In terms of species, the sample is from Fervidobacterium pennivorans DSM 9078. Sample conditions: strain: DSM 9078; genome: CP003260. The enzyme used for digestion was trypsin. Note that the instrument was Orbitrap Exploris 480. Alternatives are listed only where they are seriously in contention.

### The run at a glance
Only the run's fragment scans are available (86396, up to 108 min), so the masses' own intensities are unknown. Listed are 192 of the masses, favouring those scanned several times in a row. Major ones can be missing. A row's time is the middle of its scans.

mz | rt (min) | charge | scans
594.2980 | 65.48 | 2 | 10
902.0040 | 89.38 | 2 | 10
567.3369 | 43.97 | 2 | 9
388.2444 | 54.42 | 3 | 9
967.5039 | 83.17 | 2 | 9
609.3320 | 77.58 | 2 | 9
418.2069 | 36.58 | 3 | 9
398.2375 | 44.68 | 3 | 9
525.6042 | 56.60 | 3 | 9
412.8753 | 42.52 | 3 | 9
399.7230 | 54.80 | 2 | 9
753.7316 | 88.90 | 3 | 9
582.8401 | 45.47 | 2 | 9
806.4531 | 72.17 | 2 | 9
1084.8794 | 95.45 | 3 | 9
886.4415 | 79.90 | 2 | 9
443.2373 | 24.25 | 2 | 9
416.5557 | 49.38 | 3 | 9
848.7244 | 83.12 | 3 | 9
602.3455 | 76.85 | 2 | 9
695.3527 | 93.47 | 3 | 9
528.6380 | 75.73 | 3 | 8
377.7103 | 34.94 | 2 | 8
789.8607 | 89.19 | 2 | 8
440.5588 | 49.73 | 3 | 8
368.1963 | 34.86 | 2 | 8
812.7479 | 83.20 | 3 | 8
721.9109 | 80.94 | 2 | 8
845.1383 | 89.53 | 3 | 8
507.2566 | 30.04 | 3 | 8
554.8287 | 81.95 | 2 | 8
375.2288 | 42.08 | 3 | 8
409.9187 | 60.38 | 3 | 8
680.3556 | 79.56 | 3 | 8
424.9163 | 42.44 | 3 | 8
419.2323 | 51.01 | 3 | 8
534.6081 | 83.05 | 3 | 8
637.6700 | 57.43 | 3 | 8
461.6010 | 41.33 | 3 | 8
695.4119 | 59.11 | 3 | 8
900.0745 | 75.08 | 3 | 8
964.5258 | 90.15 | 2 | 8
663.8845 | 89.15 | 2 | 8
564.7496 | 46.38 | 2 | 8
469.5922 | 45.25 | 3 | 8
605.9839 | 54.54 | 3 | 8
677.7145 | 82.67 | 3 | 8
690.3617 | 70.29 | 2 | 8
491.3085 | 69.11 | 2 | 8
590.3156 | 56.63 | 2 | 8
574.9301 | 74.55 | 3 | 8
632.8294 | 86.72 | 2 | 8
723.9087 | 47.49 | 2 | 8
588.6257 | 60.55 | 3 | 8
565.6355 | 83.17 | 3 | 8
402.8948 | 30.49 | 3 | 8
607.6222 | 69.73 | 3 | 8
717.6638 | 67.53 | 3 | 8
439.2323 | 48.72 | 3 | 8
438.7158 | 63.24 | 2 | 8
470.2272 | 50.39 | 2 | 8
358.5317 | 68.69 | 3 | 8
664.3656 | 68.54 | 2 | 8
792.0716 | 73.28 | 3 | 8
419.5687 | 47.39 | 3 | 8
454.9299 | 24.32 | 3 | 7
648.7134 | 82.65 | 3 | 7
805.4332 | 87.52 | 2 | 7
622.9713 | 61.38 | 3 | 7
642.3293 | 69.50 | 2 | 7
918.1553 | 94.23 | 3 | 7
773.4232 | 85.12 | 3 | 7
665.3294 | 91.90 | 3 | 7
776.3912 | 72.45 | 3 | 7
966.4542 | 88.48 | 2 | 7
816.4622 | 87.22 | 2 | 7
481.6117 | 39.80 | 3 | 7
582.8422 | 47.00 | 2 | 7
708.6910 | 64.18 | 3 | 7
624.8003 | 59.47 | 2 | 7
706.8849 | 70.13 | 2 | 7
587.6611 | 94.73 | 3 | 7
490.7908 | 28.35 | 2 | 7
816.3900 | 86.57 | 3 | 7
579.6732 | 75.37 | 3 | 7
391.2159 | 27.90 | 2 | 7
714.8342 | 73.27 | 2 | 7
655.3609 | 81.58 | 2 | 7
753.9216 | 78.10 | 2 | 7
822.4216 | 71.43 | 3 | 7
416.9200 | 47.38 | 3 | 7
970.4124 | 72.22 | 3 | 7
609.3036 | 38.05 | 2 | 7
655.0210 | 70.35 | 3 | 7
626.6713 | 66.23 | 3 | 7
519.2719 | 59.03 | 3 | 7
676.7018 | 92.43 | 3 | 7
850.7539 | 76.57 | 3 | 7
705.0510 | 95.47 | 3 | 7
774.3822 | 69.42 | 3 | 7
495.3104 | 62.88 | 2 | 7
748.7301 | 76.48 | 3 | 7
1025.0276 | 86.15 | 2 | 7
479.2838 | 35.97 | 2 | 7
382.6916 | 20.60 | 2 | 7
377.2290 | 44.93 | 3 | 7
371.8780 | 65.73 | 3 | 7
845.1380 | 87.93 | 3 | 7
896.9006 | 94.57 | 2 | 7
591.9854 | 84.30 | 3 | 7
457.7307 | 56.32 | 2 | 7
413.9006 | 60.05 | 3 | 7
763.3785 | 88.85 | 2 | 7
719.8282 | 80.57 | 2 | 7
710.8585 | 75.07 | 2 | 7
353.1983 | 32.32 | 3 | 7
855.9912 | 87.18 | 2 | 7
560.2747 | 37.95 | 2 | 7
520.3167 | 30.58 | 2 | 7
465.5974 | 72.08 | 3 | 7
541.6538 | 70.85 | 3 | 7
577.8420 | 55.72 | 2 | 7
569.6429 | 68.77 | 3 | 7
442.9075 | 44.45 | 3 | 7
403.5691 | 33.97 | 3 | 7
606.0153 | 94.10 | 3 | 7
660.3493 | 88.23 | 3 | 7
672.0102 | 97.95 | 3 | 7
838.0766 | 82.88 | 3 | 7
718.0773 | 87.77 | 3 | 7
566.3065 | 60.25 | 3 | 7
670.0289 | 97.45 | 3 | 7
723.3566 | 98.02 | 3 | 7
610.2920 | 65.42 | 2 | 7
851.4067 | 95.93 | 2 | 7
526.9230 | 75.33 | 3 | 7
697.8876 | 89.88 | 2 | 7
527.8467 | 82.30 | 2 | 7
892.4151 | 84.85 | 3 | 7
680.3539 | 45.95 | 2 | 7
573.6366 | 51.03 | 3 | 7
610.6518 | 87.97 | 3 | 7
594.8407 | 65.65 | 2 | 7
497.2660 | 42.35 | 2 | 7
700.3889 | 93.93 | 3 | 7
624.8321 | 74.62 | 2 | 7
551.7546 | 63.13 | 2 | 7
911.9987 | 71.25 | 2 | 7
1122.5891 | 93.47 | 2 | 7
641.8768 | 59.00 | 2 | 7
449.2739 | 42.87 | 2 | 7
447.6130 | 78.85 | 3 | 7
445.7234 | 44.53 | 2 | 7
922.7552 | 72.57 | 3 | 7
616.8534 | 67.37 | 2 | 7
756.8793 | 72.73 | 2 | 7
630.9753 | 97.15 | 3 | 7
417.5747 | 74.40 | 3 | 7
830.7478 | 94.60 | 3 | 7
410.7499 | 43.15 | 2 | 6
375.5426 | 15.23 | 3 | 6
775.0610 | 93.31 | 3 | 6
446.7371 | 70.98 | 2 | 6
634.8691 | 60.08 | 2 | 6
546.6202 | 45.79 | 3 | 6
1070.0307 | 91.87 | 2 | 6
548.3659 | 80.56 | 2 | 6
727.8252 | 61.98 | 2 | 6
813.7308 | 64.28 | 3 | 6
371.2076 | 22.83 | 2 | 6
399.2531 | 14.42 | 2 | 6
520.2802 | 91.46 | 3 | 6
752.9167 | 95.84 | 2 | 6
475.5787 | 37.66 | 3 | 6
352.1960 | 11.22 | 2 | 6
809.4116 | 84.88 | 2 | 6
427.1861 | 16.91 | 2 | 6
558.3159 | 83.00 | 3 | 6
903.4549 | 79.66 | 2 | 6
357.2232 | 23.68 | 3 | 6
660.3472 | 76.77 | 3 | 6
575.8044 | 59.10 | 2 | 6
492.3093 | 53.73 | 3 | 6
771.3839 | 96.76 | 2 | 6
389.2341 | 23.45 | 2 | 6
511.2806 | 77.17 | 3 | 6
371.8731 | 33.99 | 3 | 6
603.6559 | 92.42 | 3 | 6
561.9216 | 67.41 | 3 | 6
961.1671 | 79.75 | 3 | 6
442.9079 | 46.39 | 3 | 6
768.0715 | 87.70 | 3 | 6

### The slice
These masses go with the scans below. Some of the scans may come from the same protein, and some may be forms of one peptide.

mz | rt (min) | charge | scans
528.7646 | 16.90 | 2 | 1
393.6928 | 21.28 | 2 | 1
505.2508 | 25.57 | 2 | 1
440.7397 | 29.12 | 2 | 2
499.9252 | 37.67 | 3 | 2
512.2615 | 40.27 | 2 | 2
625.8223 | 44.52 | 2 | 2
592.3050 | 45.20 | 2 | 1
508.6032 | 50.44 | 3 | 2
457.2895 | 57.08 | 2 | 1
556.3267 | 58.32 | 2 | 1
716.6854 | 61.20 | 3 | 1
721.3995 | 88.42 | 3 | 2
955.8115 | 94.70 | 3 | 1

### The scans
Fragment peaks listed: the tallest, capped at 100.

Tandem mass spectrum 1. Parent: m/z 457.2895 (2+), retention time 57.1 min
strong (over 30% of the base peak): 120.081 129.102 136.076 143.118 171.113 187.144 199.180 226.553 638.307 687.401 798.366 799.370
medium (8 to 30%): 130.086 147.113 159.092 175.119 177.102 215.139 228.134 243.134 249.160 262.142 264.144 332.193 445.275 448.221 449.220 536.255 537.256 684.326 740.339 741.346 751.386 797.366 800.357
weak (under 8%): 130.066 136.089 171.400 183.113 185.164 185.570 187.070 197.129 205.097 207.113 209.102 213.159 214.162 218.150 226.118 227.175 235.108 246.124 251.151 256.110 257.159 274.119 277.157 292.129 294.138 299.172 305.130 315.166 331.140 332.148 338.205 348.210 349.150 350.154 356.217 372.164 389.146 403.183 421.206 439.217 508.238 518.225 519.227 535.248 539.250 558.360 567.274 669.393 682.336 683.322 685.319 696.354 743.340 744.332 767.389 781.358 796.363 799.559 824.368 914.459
Putative IDs:
1. LIEILNAK (confidence 90%)
Fragment matches:
147.113  y1 +K
218.150  y2 +A
332.193  y3 +N
445.275  y4 +L
558.360  y5 +I
687.401  y6 +E
227.175  b2 +LI
356.217  b3 +E
129.102  y1-H2O
130.086  y1-NH3
315.166  y3-NH3
669.393  y6-H2O
338.205  b3-H2O
199.180  a2
Probable co-eluting peptide: YLAFNMR (2+), giving y1 175.119, y4 567.274, y5 638.307, b6 740.339, y6 751.386

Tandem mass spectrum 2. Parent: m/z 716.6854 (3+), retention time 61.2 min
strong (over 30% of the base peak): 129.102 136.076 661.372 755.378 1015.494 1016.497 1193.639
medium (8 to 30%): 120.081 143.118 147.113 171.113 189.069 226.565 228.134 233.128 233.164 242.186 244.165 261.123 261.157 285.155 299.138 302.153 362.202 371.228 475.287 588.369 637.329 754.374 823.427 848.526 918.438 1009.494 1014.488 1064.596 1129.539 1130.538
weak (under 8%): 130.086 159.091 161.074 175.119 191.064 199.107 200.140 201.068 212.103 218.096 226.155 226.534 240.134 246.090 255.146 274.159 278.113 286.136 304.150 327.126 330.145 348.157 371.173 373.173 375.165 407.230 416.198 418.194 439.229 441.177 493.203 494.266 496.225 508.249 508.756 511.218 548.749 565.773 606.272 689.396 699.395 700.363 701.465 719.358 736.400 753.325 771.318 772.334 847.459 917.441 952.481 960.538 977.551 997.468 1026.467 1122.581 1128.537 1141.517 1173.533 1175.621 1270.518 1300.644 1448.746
Putative IDs:
1. YYNMKPTQLGESVFQTNK (confidence 99%)
Fragment matches:
147.113  y1 +K
261.157  y2 +N
362.202  y3 +T
637.329  y5 +FQ
736.400  y6 +V
823.427  y7 +S
952.481  y8 +E
1009.494  y9 +G
1122.581  y10 +L
1448.746  y13 +PTQ
441.177  b3 +YYN
1026.467  b8
129.102  y1-H2O
130.086  y1-NH3
299.138  a2
373.173  internal GESV
120.081  imm F
136.076  imm Y
Probable co-eluting peptide: MGINPYPYSYPK (2+), giving b2 189.069, y2 244.165, b3 302.153, y3 407.230, b4 416.198, y6 754.374, y7 917.441, y8 1014.488, y9 1128.537

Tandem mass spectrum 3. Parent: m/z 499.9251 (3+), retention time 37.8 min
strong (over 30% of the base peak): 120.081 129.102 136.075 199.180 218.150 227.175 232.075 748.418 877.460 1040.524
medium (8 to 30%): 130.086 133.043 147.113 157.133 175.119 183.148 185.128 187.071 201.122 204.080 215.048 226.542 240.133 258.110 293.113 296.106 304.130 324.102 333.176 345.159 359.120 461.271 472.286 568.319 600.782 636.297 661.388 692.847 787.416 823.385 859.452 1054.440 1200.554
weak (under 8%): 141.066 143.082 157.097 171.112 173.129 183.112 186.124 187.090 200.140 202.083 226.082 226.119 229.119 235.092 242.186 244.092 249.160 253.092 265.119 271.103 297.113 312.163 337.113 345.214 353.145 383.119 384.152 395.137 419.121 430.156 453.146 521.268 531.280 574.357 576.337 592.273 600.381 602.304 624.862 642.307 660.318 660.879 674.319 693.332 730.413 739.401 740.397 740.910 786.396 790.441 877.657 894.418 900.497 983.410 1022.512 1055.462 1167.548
Putative IDs:
1. ILAC(+57.02)YESSLKDAK (confidence 99%)
Fragment matches:
147.113  y1 +K
218.150  y2 +A
333.176  y3 +D
461.271  y4 +K
574.357  y5 +L
661.388  y6 +S
748.418  y7 +S
877.460  y8 +E
1040.524  y9 +Y
1200.554  y10 +C(+57.02)
600.782  y10²⁺
636.297  y11²⁺ +A
692.847  y12²⁺ +L
227.175  b2 +IL
129.102  y1-H2O
130.086  y1-NH3
200.140  y2-H2O
201.122  y2-NH3
730.413  y7-H2O
859.452  y8-H2O
1022.512  y9-H2O
592.273  y10-NH3²⁺
199.180  a2
157.133  internal LA-CO
185.128  internal LA
187.071  internal DA
204.080  internal AC(+57.02)-CO
232.075  internal AC(+57.02)
242.186  internal LK
265.119  internal YE-CO
293.113  internal YE
296.106  internal C(+57.02)Y-CO
324.102  internal C(+57.02)Y
345.159  internal LAC(+57.02)
395.137  internal AC(+57.02)Y
453.146  internal C(+57.02)YE
133.043  imm C(cam)
136.075  imm Y

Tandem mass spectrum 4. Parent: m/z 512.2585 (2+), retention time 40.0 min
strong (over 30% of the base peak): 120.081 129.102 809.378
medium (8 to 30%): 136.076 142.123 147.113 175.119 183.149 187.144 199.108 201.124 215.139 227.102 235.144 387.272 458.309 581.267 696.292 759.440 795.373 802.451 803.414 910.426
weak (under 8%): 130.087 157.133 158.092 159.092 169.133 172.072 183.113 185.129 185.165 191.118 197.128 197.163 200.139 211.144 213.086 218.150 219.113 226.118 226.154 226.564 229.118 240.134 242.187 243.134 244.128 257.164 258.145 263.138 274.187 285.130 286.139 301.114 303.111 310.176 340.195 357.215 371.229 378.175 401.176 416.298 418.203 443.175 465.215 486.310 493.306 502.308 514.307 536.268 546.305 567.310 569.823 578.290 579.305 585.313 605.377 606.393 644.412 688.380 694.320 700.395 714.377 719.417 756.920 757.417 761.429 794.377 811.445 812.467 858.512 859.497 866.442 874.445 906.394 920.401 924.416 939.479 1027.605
Putative IDs:
1. ITLDYNER (confidence 99%)
Fragment matches:
175.119  y1 +R
418.203  y3 +NE
581.267  y4 +Y
696.292  y5 +D
809.378  y6 +L
910.426  y7 +T
215.139  b2 +IT
158.092  y1-NH3
401.176  y3-NH3
197.128  b2-H2O
187.144  a2
136.076  imm Y

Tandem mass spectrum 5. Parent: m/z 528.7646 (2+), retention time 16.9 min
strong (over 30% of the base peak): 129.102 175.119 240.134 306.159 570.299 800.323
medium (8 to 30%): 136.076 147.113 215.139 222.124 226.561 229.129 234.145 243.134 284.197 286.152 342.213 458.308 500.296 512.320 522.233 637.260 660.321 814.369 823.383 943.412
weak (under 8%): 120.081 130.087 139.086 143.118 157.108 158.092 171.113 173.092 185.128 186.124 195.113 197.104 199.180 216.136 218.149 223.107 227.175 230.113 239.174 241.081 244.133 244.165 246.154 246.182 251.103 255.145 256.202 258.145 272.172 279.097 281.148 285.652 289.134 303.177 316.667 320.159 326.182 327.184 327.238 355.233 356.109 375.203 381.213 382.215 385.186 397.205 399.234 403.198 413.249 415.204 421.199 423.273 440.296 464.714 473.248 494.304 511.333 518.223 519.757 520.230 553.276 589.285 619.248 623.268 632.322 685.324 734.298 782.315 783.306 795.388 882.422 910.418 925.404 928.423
Putative IDs:
1. NRGNFAYSK (confidence 90%)
Fragment matches:
147.113  y1 +K
234.145  y2 +S
397.205  y3 +Y
589.285  b5
660.321  b6 +A
823.383  b7 +Y
910.418  b8 +S
129.102  y1-H2O
130.087  y1-NH3
216.136  y2-H2O
632.322  a6
795.388  a7
882.422  a8
519.757  p-H2O²⁺
120.081  imm F
136.076  imm Y
Probable co-eluting peptide: IEEDPSNPR (2+), giving y1 175.119, b2 243.134, y2 272.172, y4 473.248, y5 570.299, y6 685.324, y7 814.369, y8 943.412

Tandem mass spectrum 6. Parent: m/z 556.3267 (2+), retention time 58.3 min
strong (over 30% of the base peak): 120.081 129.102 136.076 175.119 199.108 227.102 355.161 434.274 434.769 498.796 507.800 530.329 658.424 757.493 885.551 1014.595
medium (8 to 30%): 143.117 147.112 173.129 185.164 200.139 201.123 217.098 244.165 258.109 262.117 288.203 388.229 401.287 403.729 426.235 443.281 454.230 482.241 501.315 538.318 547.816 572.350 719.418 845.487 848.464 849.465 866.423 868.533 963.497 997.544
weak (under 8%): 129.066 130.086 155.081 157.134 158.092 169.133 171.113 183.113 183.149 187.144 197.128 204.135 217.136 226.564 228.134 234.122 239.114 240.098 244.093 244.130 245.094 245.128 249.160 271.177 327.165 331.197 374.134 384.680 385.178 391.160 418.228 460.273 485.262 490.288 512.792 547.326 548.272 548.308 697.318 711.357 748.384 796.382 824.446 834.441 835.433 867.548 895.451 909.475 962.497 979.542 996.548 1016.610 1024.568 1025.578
Putative IDs: no confident match

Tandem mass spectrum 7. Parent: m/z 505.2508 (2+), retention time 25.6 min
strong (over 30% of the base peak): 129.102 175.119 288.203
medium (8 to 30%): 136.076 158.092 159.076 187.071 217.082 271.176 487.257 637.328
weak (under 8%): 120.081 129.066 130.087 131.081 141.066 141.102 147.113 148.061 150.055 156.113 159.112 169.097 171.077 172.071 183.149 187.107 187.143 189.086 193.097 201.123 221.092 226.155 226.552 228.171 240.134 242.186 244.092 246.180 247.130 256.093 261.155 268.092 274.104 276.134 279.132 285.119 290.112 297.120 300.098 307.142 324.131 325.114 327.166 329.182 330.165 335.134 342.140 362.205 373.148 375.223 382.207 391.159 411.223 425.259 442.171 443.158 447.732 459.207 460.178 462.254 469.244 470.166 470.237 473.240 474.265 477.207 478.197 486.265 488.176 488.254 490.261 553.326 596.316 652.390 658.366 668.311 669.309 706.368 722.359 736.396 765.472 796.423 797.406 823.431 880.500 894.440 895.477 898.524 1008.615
Against scan 2, the neutral mass is about 1138.55 Da lighter. Recurring here: that scan's y1, y2, y3, y5, y6 and y7.
Putative IDs:
1. GESVFQTNK (confidence 90%)
Fragment matches:
147.113  y1 +K
261.155  y2 +N
362.205  y3 +T
490.261  y4 +Q
637.328  y5 +F
736.396  y6 +V
823.431  y7 +S
187.071  b2 +GE
274.104  b3 +S
129.102  y1-H2O
130.087  y1-NH3
473.240  y4-NH3
256.093  b3-H2O
159.076  a2
120.081  imm F

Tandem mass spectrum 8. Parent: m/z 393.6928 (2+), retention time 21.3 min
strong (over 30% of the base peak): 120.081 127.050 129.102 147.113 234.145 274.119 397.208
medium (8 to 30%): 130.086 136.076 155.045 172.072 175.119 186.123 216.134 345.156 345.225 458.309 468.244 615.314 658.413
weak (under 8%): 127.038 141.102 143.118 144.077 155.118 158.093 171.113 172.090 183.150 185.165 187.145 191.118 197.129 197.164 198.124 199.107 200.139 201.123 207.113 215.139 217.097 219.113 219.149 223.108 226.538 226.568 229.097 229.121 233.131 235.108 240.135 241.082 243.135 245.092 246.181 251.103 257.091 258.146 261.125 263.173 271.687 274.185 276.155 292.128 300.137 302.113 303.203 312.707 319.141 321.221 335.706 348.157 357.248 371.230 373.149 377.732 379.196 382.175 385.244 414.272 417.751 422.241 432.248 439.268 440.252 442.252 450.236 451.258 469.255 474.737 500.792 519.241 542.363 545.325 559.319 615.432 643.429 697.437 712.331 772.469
Against scan 5, the neutral mass is about 270.14 Da lighter. Shared peaks include that scan's y1, y2 and y3. Moved by the same mass: scan 5's b5 to 319.141 (b3 here).
Putative IDs:
1. GNFAYSK (confidence 98%)
Fragment matches:
147.113  y1 +K
234.145  y2 +S
397.208  y3 +Y
468.244  y4 +A
615.314  y5 +F
172.072  b2 +GN
319.141  b3 +F
129.102  y1-H2O
130.086  y1-NH3
216.134  y2-H2O
379.196  y3-H2O
450.236  y4-H2O
712.331  y6-NH3
155.045  b2-NH3
302.113  b3-NH3
373.149  b4-NH3
144.077  a2
191.118  internal FA-CO
207.113  internal AY-CO
219.113  internal FA
223.108  internal YS-CO
235.108  internal AY
251.103  internal YS
382.175  internal FAY
120.081  imm F
136.076  imm Y

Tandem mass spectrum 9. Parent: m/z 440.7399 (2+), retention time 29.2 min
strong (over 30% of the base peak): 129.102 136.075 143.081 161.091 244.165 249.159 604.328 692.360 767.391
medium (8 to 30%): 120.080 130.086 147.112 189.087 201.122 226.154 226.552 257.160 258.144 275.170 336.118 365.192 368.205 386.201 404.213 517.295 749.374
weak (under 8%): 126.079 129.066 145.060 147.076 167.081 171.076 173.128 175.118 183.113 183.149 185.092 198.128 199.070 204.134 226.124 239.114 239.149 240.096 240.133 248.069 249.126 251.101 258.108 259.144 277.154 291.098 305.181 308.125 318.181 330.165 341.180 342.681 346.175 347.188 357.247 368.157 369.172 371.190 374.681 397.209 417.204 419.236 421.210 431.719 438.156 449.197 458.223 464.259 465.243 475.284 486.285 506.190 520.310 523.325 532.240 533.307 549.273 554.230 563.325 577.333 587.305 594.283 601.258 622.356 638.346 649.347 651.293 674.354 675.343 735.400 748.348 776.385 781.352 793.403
Putative IDs:
1. IYSLEQK (confidence 90%)
Fragment matches:
147.112  y1 +K
275.170  y2 +Q
404.213  y3 +E
517.295  y4 +L
604.328  y5 +S
767.391  y6 +Y
277.154  b2 +IY
129.102  y1-H2O
130.086  y1-NH3
257.160  y2-H2O
258.144  y2-NH3
386.201  y3-H2O
587.305  y5-NH3
749.374  y6-H2O
259.144  b2-H2O
346.175  b3-H2O
249.159  a2
330.165  internal SLE
371.190  internal LEQ
458.223  internal SLEQ
136.075  imm Y

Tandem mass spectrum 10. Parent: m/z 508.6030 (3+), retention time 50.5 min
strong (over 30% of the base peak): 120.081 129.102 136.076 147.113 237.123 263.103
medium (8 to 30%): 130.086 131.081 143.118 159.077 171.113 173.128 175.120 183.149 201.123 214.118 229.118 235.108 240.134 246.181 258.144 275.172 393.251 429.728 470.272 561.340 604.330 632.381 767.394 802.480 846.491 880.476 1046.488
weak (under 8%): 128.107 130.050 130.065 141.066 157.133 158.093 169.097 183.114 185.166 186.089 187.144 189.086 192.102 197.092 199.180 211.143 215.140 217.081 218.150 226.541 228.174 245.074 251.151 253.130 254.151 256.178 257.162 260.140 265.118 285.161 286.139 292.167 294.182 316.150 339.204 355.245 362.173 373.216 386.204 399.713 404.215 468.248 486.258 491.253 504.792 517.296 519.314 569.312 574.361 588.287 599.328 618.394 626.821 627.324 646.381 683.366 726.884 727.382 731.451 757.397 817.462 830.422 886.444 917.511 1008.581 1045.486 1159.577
Relative to scan 9, the neutral mass is about 643.32 Da heavier. Shared peaks include that scan's y1, y2, y3, y4, y5 and y6.
Putative IDs:
1. ASLDEKIYSLEQK (confidence 99%)
Fragment matches:
147.113  y1 +K
275.172  y2 +Q
404.215  y3 +E
517.296  y4 +L
604.330  y5 +S
767.394  y6 +Y
880.476  y7 +I
1008.581  y8 +K
504.792  y8²⁺
569.312  y9²⁺ +E
626.821  y10²⁺ +D
683.366  y11²⁺ +L
726.884  y12²⁺ +S
159.077  b2 +AS
129.102  y1-H2O
130.086  y1-NH3
257.162  y2-H2O
258.144  y2-NH3
386.204  y3-H2O
141.066  b2-H2O
254.151  b3-H2O
131.081  a2
316.150  internal SLD
486.258  internal LDEK
136.076  imm Y
627.324  y10²⁺ isotope
727.382  y12²⁺ isotope

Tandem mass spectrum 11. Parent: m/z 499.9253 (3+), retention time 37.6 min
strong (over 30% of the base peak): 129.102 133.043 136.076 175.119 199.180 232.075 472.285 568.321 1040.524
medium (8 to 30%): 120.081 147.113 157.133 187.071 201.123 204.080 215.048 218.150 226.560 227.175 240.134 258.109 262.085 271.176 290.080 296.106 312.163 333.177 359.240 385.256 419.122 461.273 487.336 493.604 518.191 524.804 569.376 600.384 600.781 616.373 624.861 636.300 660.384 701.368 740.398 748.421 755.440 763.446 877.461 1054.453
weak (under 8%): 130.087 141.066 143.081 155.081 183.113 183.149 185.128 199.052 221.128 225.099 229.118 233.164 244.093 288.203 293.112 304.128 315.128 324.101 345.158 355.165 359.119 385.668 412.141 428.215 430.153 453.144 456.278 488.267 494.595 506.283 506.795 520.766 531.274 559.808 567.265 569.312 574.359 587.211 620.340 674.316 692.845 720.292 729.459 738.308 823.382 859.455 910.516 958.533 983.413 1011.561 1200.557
The same precursor as scan 3 and at about the same time. The peaks in common include scan 3's y5, y7, y8, y9, y10, y10²⁺, y11²⁺ and y12²⁺.
Putative IDs:
1. ILAC(+57.02)YESSLKDAK (confidence 99%)
Fragment matches:
147.113  y1 +K
218.150  y2 +A
333.177  y3 +D
461.273  y4 +K
574.359  y5 +L
748.421  y7 +SS
877.461  y8 +E
1040.524  y9 +Y
520.766  y9²⁺
1200.557  y10 +C(+57.02)
600.781  y10²⁺
636.300  y11²⁺ +A
692.845  y12²⁺ +L
227.175  b2 +IL
129.102  y1-H2O
130.087  y1-NH3
201.123  y2-NH3
859.455  y8-H2O
199.180  a2
345.158  internal LAC(+57.02)
453.144  internal C(+57.02)YE
133.043  imm C(cam)
136.076  imm Y
Probable co-eluting peptide: EKDITFYKSPIR (3+), giving y1 175.119, y2 288.203, y3 385.256, y4 472.285, y5 600.384, y6 763.446, y7 910.516, y8 1011.561

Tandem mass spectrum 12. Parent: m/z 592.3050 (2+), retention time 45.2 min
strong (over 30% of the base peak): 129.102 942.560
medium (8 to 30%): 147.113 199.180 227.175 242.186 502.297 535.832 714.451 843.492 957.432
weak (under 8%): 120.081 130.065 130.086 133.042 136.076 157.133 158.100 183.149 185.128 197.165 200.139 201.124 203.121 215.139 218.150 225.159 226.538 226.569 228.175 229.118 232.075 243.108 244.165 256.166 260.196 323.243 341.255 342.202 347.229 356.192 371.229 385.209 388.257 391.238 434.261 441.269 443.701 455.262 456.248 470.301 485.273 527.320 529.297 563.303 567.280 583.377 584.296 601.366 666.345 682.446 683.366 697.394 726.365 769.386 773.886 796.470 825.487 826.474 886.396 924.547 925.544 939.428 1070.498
Relative to scan 3, the neutral mass is about 314.16 Da lighter. The peaks in common include that scan's b2 and y1. Shifted by that mass: that scan's y5 to 260.196 (y2 here), y6 to 347.229 (y3 here), y7 to 434.261 (y4 here), y8 to 563.303 (y5 here), y9 to 726.365 (y6 here).
Putative IDs:
1. ILAC(+57.02)YESSLK (confidence 99%)
Fragment matches:
147.113  y1 +K
260.196  y2 +L
347.229  y3 +S
434.261  y4 +S
563.303  y5 +E
726.365  y6 +Y
886.396  y7 +C(+57.02)
443.701  y7²⁺
957.432  y8 +A
227.175  b2 +IL
129.102  y1-H2O
130.086  y1-NH3
242.186  y2-H2O
939.428  y8-H2O
199.180  a2
133.042  imm C(cam)
136.076  imm Y

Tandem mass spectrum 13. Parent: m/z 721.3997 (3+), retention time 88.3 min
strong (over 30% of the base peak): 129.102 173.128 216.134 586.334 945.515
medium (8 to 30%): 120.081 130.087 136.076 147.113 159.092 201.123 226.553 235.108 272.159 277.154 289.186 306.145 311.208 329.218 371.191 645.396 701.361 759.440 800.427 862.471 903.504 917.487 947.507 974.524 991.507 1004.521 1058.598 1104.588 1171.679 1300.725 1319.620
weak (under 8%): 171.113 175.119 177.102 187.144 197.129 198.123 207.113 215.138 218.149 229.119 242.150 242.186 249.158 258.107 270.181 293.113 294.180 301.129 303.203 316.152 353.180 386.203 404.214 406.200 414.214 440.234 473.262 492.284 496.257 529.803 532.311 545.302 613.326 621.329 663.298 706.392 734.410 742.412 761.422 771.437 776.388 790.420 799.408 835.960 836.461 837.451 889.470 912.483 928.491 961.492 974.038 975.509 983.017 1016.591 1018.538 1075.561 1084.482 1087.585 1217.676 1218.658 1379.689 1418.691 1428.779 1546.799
Putative IDs:
1. SKLYELQEIIWNLKDAAK (confidence 99%)
Fragment matches:
147.113  y1 +K
218.149  y2 +A
289.186  y3 +A
404.214  y4 +D
532.311  y5 +K
645.396  y6 +L
759.440  y7 +N
945.515  y8 +W
473.262  y8²⁺
1058.598  y9 +I
529.803  y9²⁺
1171.679  y10 +I
586.334  y10²⁺
1300.725  y11 +E
1428.779  y12 +Q
771.437  y13²⁺ +L
835.960  y14²⁺ +E
917.487  y15²⁺ +Y
974.038  y16²⁺ +L
216.134  b2 +SK
329.218  b3 +L
492.284  b4 +Y
621.329  b5 +E
734.410  b6 +L
862.471  b7 +Q
991.507  b8 +E
496.257  b8²⁺
1104.588  b9 +I
1217.676  b10 +I
129.102  y1-H2O
130.087  y1-NH3
201.123  y2-NH3
272.159  y3-NH3
386.203  y4-H2O
742.412  y7-NH3
928.491  y8-NH3
706.392  y12-NH3²⁺
198.123  b2-H2O
311.208  b3-H2O
1087.585  b9-NH3
242.150  internal LQ
242.186  internal KL
249.158  internal LY-CO
258.107  internal QE
277.154  internal LY
293.113  internal YE
301.129  internal WN
353.180  internal ELQ-H2O
371.191  internal ELQ
406.200  internal LYE
414.214  internal IWN
136.076  imm Y
159.092  imm W
836.461  y14²⁺ isotope
Probable co-eluting peptide: SIAYAIKVDEAGFVDPWGVK (3+), giving y3 303.203, y6 701.361, y7 800.427, y9 1004.521, y10 1075.561, y12 1319.620, y13 1418.691, y14 1546.799

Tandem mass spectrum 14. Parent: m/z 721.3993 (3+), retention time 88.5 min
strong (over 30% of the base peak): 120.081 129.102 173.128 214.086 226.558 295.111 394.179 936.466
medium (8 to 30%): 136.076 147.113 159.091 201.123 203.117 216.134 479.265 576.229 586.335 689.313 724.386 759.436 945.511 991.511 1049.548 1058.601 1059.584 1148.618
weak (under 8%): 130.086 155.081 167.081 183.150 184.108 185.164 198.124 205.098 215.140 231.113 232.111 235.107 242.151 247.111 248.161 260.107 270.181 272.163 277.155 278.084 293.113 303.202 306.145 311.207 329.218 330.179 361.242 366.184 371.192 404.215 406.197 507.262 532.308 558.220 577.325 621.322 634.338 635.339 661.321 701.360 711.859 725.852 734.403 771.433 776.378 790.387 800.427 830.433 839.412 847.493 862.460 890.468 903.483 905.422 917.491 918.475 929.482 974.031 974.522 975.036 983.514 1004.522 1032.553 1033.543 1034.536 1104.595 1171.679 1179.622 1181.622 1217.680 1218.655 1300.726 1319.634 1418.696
The same precursor as scan 13 and at about the same time. Recurring here: that scan's y8, y9, y10, y10²⁺, y11, y13²⁺, y15²⁺ and y16²⁺.
Putative IDs:
1. SKLYELQEIIWNLKDAAK (confidence 99%)
Fragment matches:
147.113  y1 +K
404.215  y4 +DAA
532.308  y5 +K
759.436  y7 +NL
945.511  y8 +W
1058.601  y9 +I
1171.679  y10 +I
586.335  y10²⁺
1300.726  y11 +E
771.433  y13²⁺ +LQ
917.491  y15²⁺ +YE
974.031  y16²⁺ +L
216.134  b2 +SK
329.218  b3 +L
621.322  b5 +YE
734.403  b6 +L
862.460  b7 +Q
991.511  b8 +E
1104.595  b9 +I
1217.680  b10 +I
129.102  y1-H2O
130.086  y1-NH3
201.123  y2-NH3
272.163  y3-NH3
198.124  b2-H2O
311.207  b3-H2O
371.192  internal ELQ
406.197  internal LYE
136.076  imm Y
159.091  imm W
Probable co-eluting peptide: SIAYAIKVDEAGFVDPWGVK (3+), giving y3 303.202, y6 701.360, y7 800.427, y9 1004.522, y13 1418.696

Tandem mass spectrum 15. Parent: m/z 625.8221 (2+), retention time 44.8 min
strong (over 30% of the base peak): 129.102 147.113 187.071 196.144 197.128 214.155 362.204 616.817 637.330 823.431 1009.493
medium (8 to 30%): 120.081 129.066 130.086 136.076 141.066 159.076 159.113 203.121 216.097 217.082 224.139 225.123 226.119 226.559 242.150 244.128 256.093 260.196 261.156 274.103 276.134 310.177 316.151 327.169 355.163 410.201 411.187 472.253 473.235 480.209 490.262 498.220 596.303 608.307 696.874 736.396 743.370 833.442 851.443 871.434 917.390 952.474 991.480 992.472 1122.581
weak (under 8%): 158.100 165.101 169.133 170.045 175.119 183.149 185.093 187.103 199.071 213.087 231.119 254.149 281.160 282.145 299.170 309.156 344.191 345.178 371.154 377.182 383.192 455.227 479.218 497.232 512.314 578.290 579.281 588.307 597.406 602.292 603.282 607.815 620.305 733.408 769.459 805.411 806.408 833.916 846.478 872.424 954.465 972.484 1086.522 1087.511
Compared with scan 7, the neutral mass is about 241.14 Da heavier. Shared peaks include that scan's y1, y2, y3, y4, y5, y6 and y7.
Putative IDs:
1. QLGESVFQTNK (confidence 99%)
Fragment matches:
147.113  y1 +K
261.156  y2 +N
362.204  y3 +T
490.262  y4 +Q
637.330  y5 +F
736.396  y6 +V
823.431  y7 +S
952.474  y8 +E
1009.493  y9 +G
1122.581  y10 +L
242.150  b2 +QL
299.170  b3 +G
129.102  y1-H2O
130.086  y1-NH3
244.128  y2-NH3
344.191  y3-H2O
345.178  y3-NH3
472.253  y4-H2O
473.235  y4-NH3
620.305  y5-NH3
806.408  y7-NH3
991.480  y9-H2O
992.472  y9-NH3
224.139  b2-H2O
225.123  b2-NH3
281.160  b3-H2O
282.145  b3-NH3
410.201  b4-H2O
411.187  b4-NH3
497.232  b5-H2O
498.220  b5-NH3
596.303  b6-H2O
743.370  b7-H2O
871.434  b8-H2O
972.484  b9-H2O
1086.522  b10-H2O
1087.511  b10-NH3
214.155  a2
616.817  p-H2O²⁺
159.076  internal GE-CO
187.071  internal GE
199.071  internal ES-H2O
216.097  internal TN
217.082  internal ES
256.093  internal GES-H2O
274.103  internal GES
276.134  internal FQ
316.151  internal ESV
377.182  internal FQT
120.081  imm F

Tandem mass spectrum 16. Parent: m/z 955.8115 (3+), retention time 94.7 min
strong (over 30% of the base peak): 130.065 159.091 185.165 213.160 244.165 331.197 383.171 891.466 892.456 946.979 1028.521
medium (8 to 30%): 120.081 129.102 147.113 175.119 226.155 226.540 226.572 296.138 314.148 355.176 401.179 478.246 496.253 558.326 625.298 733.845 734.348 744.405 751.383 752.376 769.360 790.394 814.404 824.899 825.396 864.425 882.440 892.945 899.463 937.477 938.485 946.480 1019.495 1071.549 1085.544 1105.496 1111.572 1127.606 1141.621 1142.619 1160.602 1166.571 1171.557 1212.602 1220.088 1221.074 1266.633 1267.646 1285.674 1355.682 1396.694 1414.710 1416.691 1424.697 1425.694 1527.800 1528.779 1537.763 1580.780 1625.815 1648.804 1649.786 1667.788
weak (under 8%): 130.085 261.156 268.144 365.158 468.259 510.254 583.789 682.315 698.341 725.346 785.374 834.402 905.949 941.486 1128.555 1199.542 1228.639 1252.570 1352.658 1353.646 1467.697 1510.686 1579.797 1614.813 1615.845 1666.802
Putative IDs:
1. LVVDPSNGALSDNEVDLVESYLM(+15.99)KGGK (confidence 90%)
Fragment matches:
147.113  y1 +K
261.156  y3 +GG
899.463  y8
1028.521  y9 +E
1355.682  y12 +DLV
1171.557  y22²⁺
1220.088  y23²⁺ +P
213.160  b2 +LV
129.102  y1-H2O
130.085  y1-NH3
882.440  y8-NH3
185.165  a2

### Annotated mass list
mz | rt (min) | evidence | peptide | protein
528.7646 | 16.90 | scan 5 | NRGNFAYSK | Glycosyl hydrolase-like 10 domain-containing protein (H9UC85)
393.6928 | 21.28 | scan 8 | GNFAYSK | Glycosyl hydrolase-like 10 domain-containing protein (H9UC85)
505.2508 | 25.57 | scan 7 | GESVFQTNK | Glycosyl hydrolase-like 10 domain-containing protein (H9UC85)
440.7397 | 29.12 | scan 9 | IYSLEQK | Glycosyl hydrolase-like 10 domain-containing protein (H9UC85)
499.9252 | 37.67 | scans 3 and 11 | ILAC(+57.02)YESSLKDAK | Glycosyl hydrolase-like 10 domain-containing protein (H9UC85)
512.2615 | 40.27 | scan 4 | ITLDYNER | Glycoside/pentoside/hexuronide transporter (H9UCT1)
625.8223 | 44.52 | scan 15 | QLGESVFQTNK | Glycosyl hydrolase-like 10 domain-containing protein (H9UC85)
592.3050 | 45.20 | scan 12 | ILAC(+57.02)YESSLK | Glycosyl hydrolase-like 10 domain-containing protein (H9UC85)
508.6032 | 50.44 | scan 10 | ASLDEKIYSLEQK | Glycosyl hydrolase-like 10 domain-containing protein (H9UC85)
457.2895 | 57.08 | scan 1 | LIEILNAK | Glycoside/pentoside/hexuronide transporter (H9UCT1)
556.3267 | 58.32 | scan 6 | no label | -
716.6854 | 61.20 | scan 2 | YYNMKPTQLGESVFQTNK | Glycosyl hydrolase-like 10 domain-containing protein (H9UC85)
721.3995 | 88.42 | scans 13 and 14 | SKLYELQEIIWNLKDAAK | Glycosyl hydrolase-like 10 domain-containing protein (H9UC85)
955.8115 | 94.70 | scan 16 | LVVDPSNGALSDNEVDLVESYLM(+15.99)KGGK | Glycosyl hydrolase-like 10 domain-containing protein (H9UC85)

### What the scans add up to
- Scans 1 and 4: 2 peptides of Glycoside/pentoside/hexuronide transporter (Ferpe_1236, H9UCT1). These scans cover residues 149-156 and 453-460 of its 479 residues.
- Scans 2, 3, 5, 7, 8, 9, 10, 11, 12, 13, 14, 15 and 16: 11 peptides of Glycosyl hydrolase-like 10 domain-containing protein (Ferpe_1019, H9UC85). These scans cover residues 78-117, 120-128, 142-159, 249-261 and 272-289 of its 967 residues.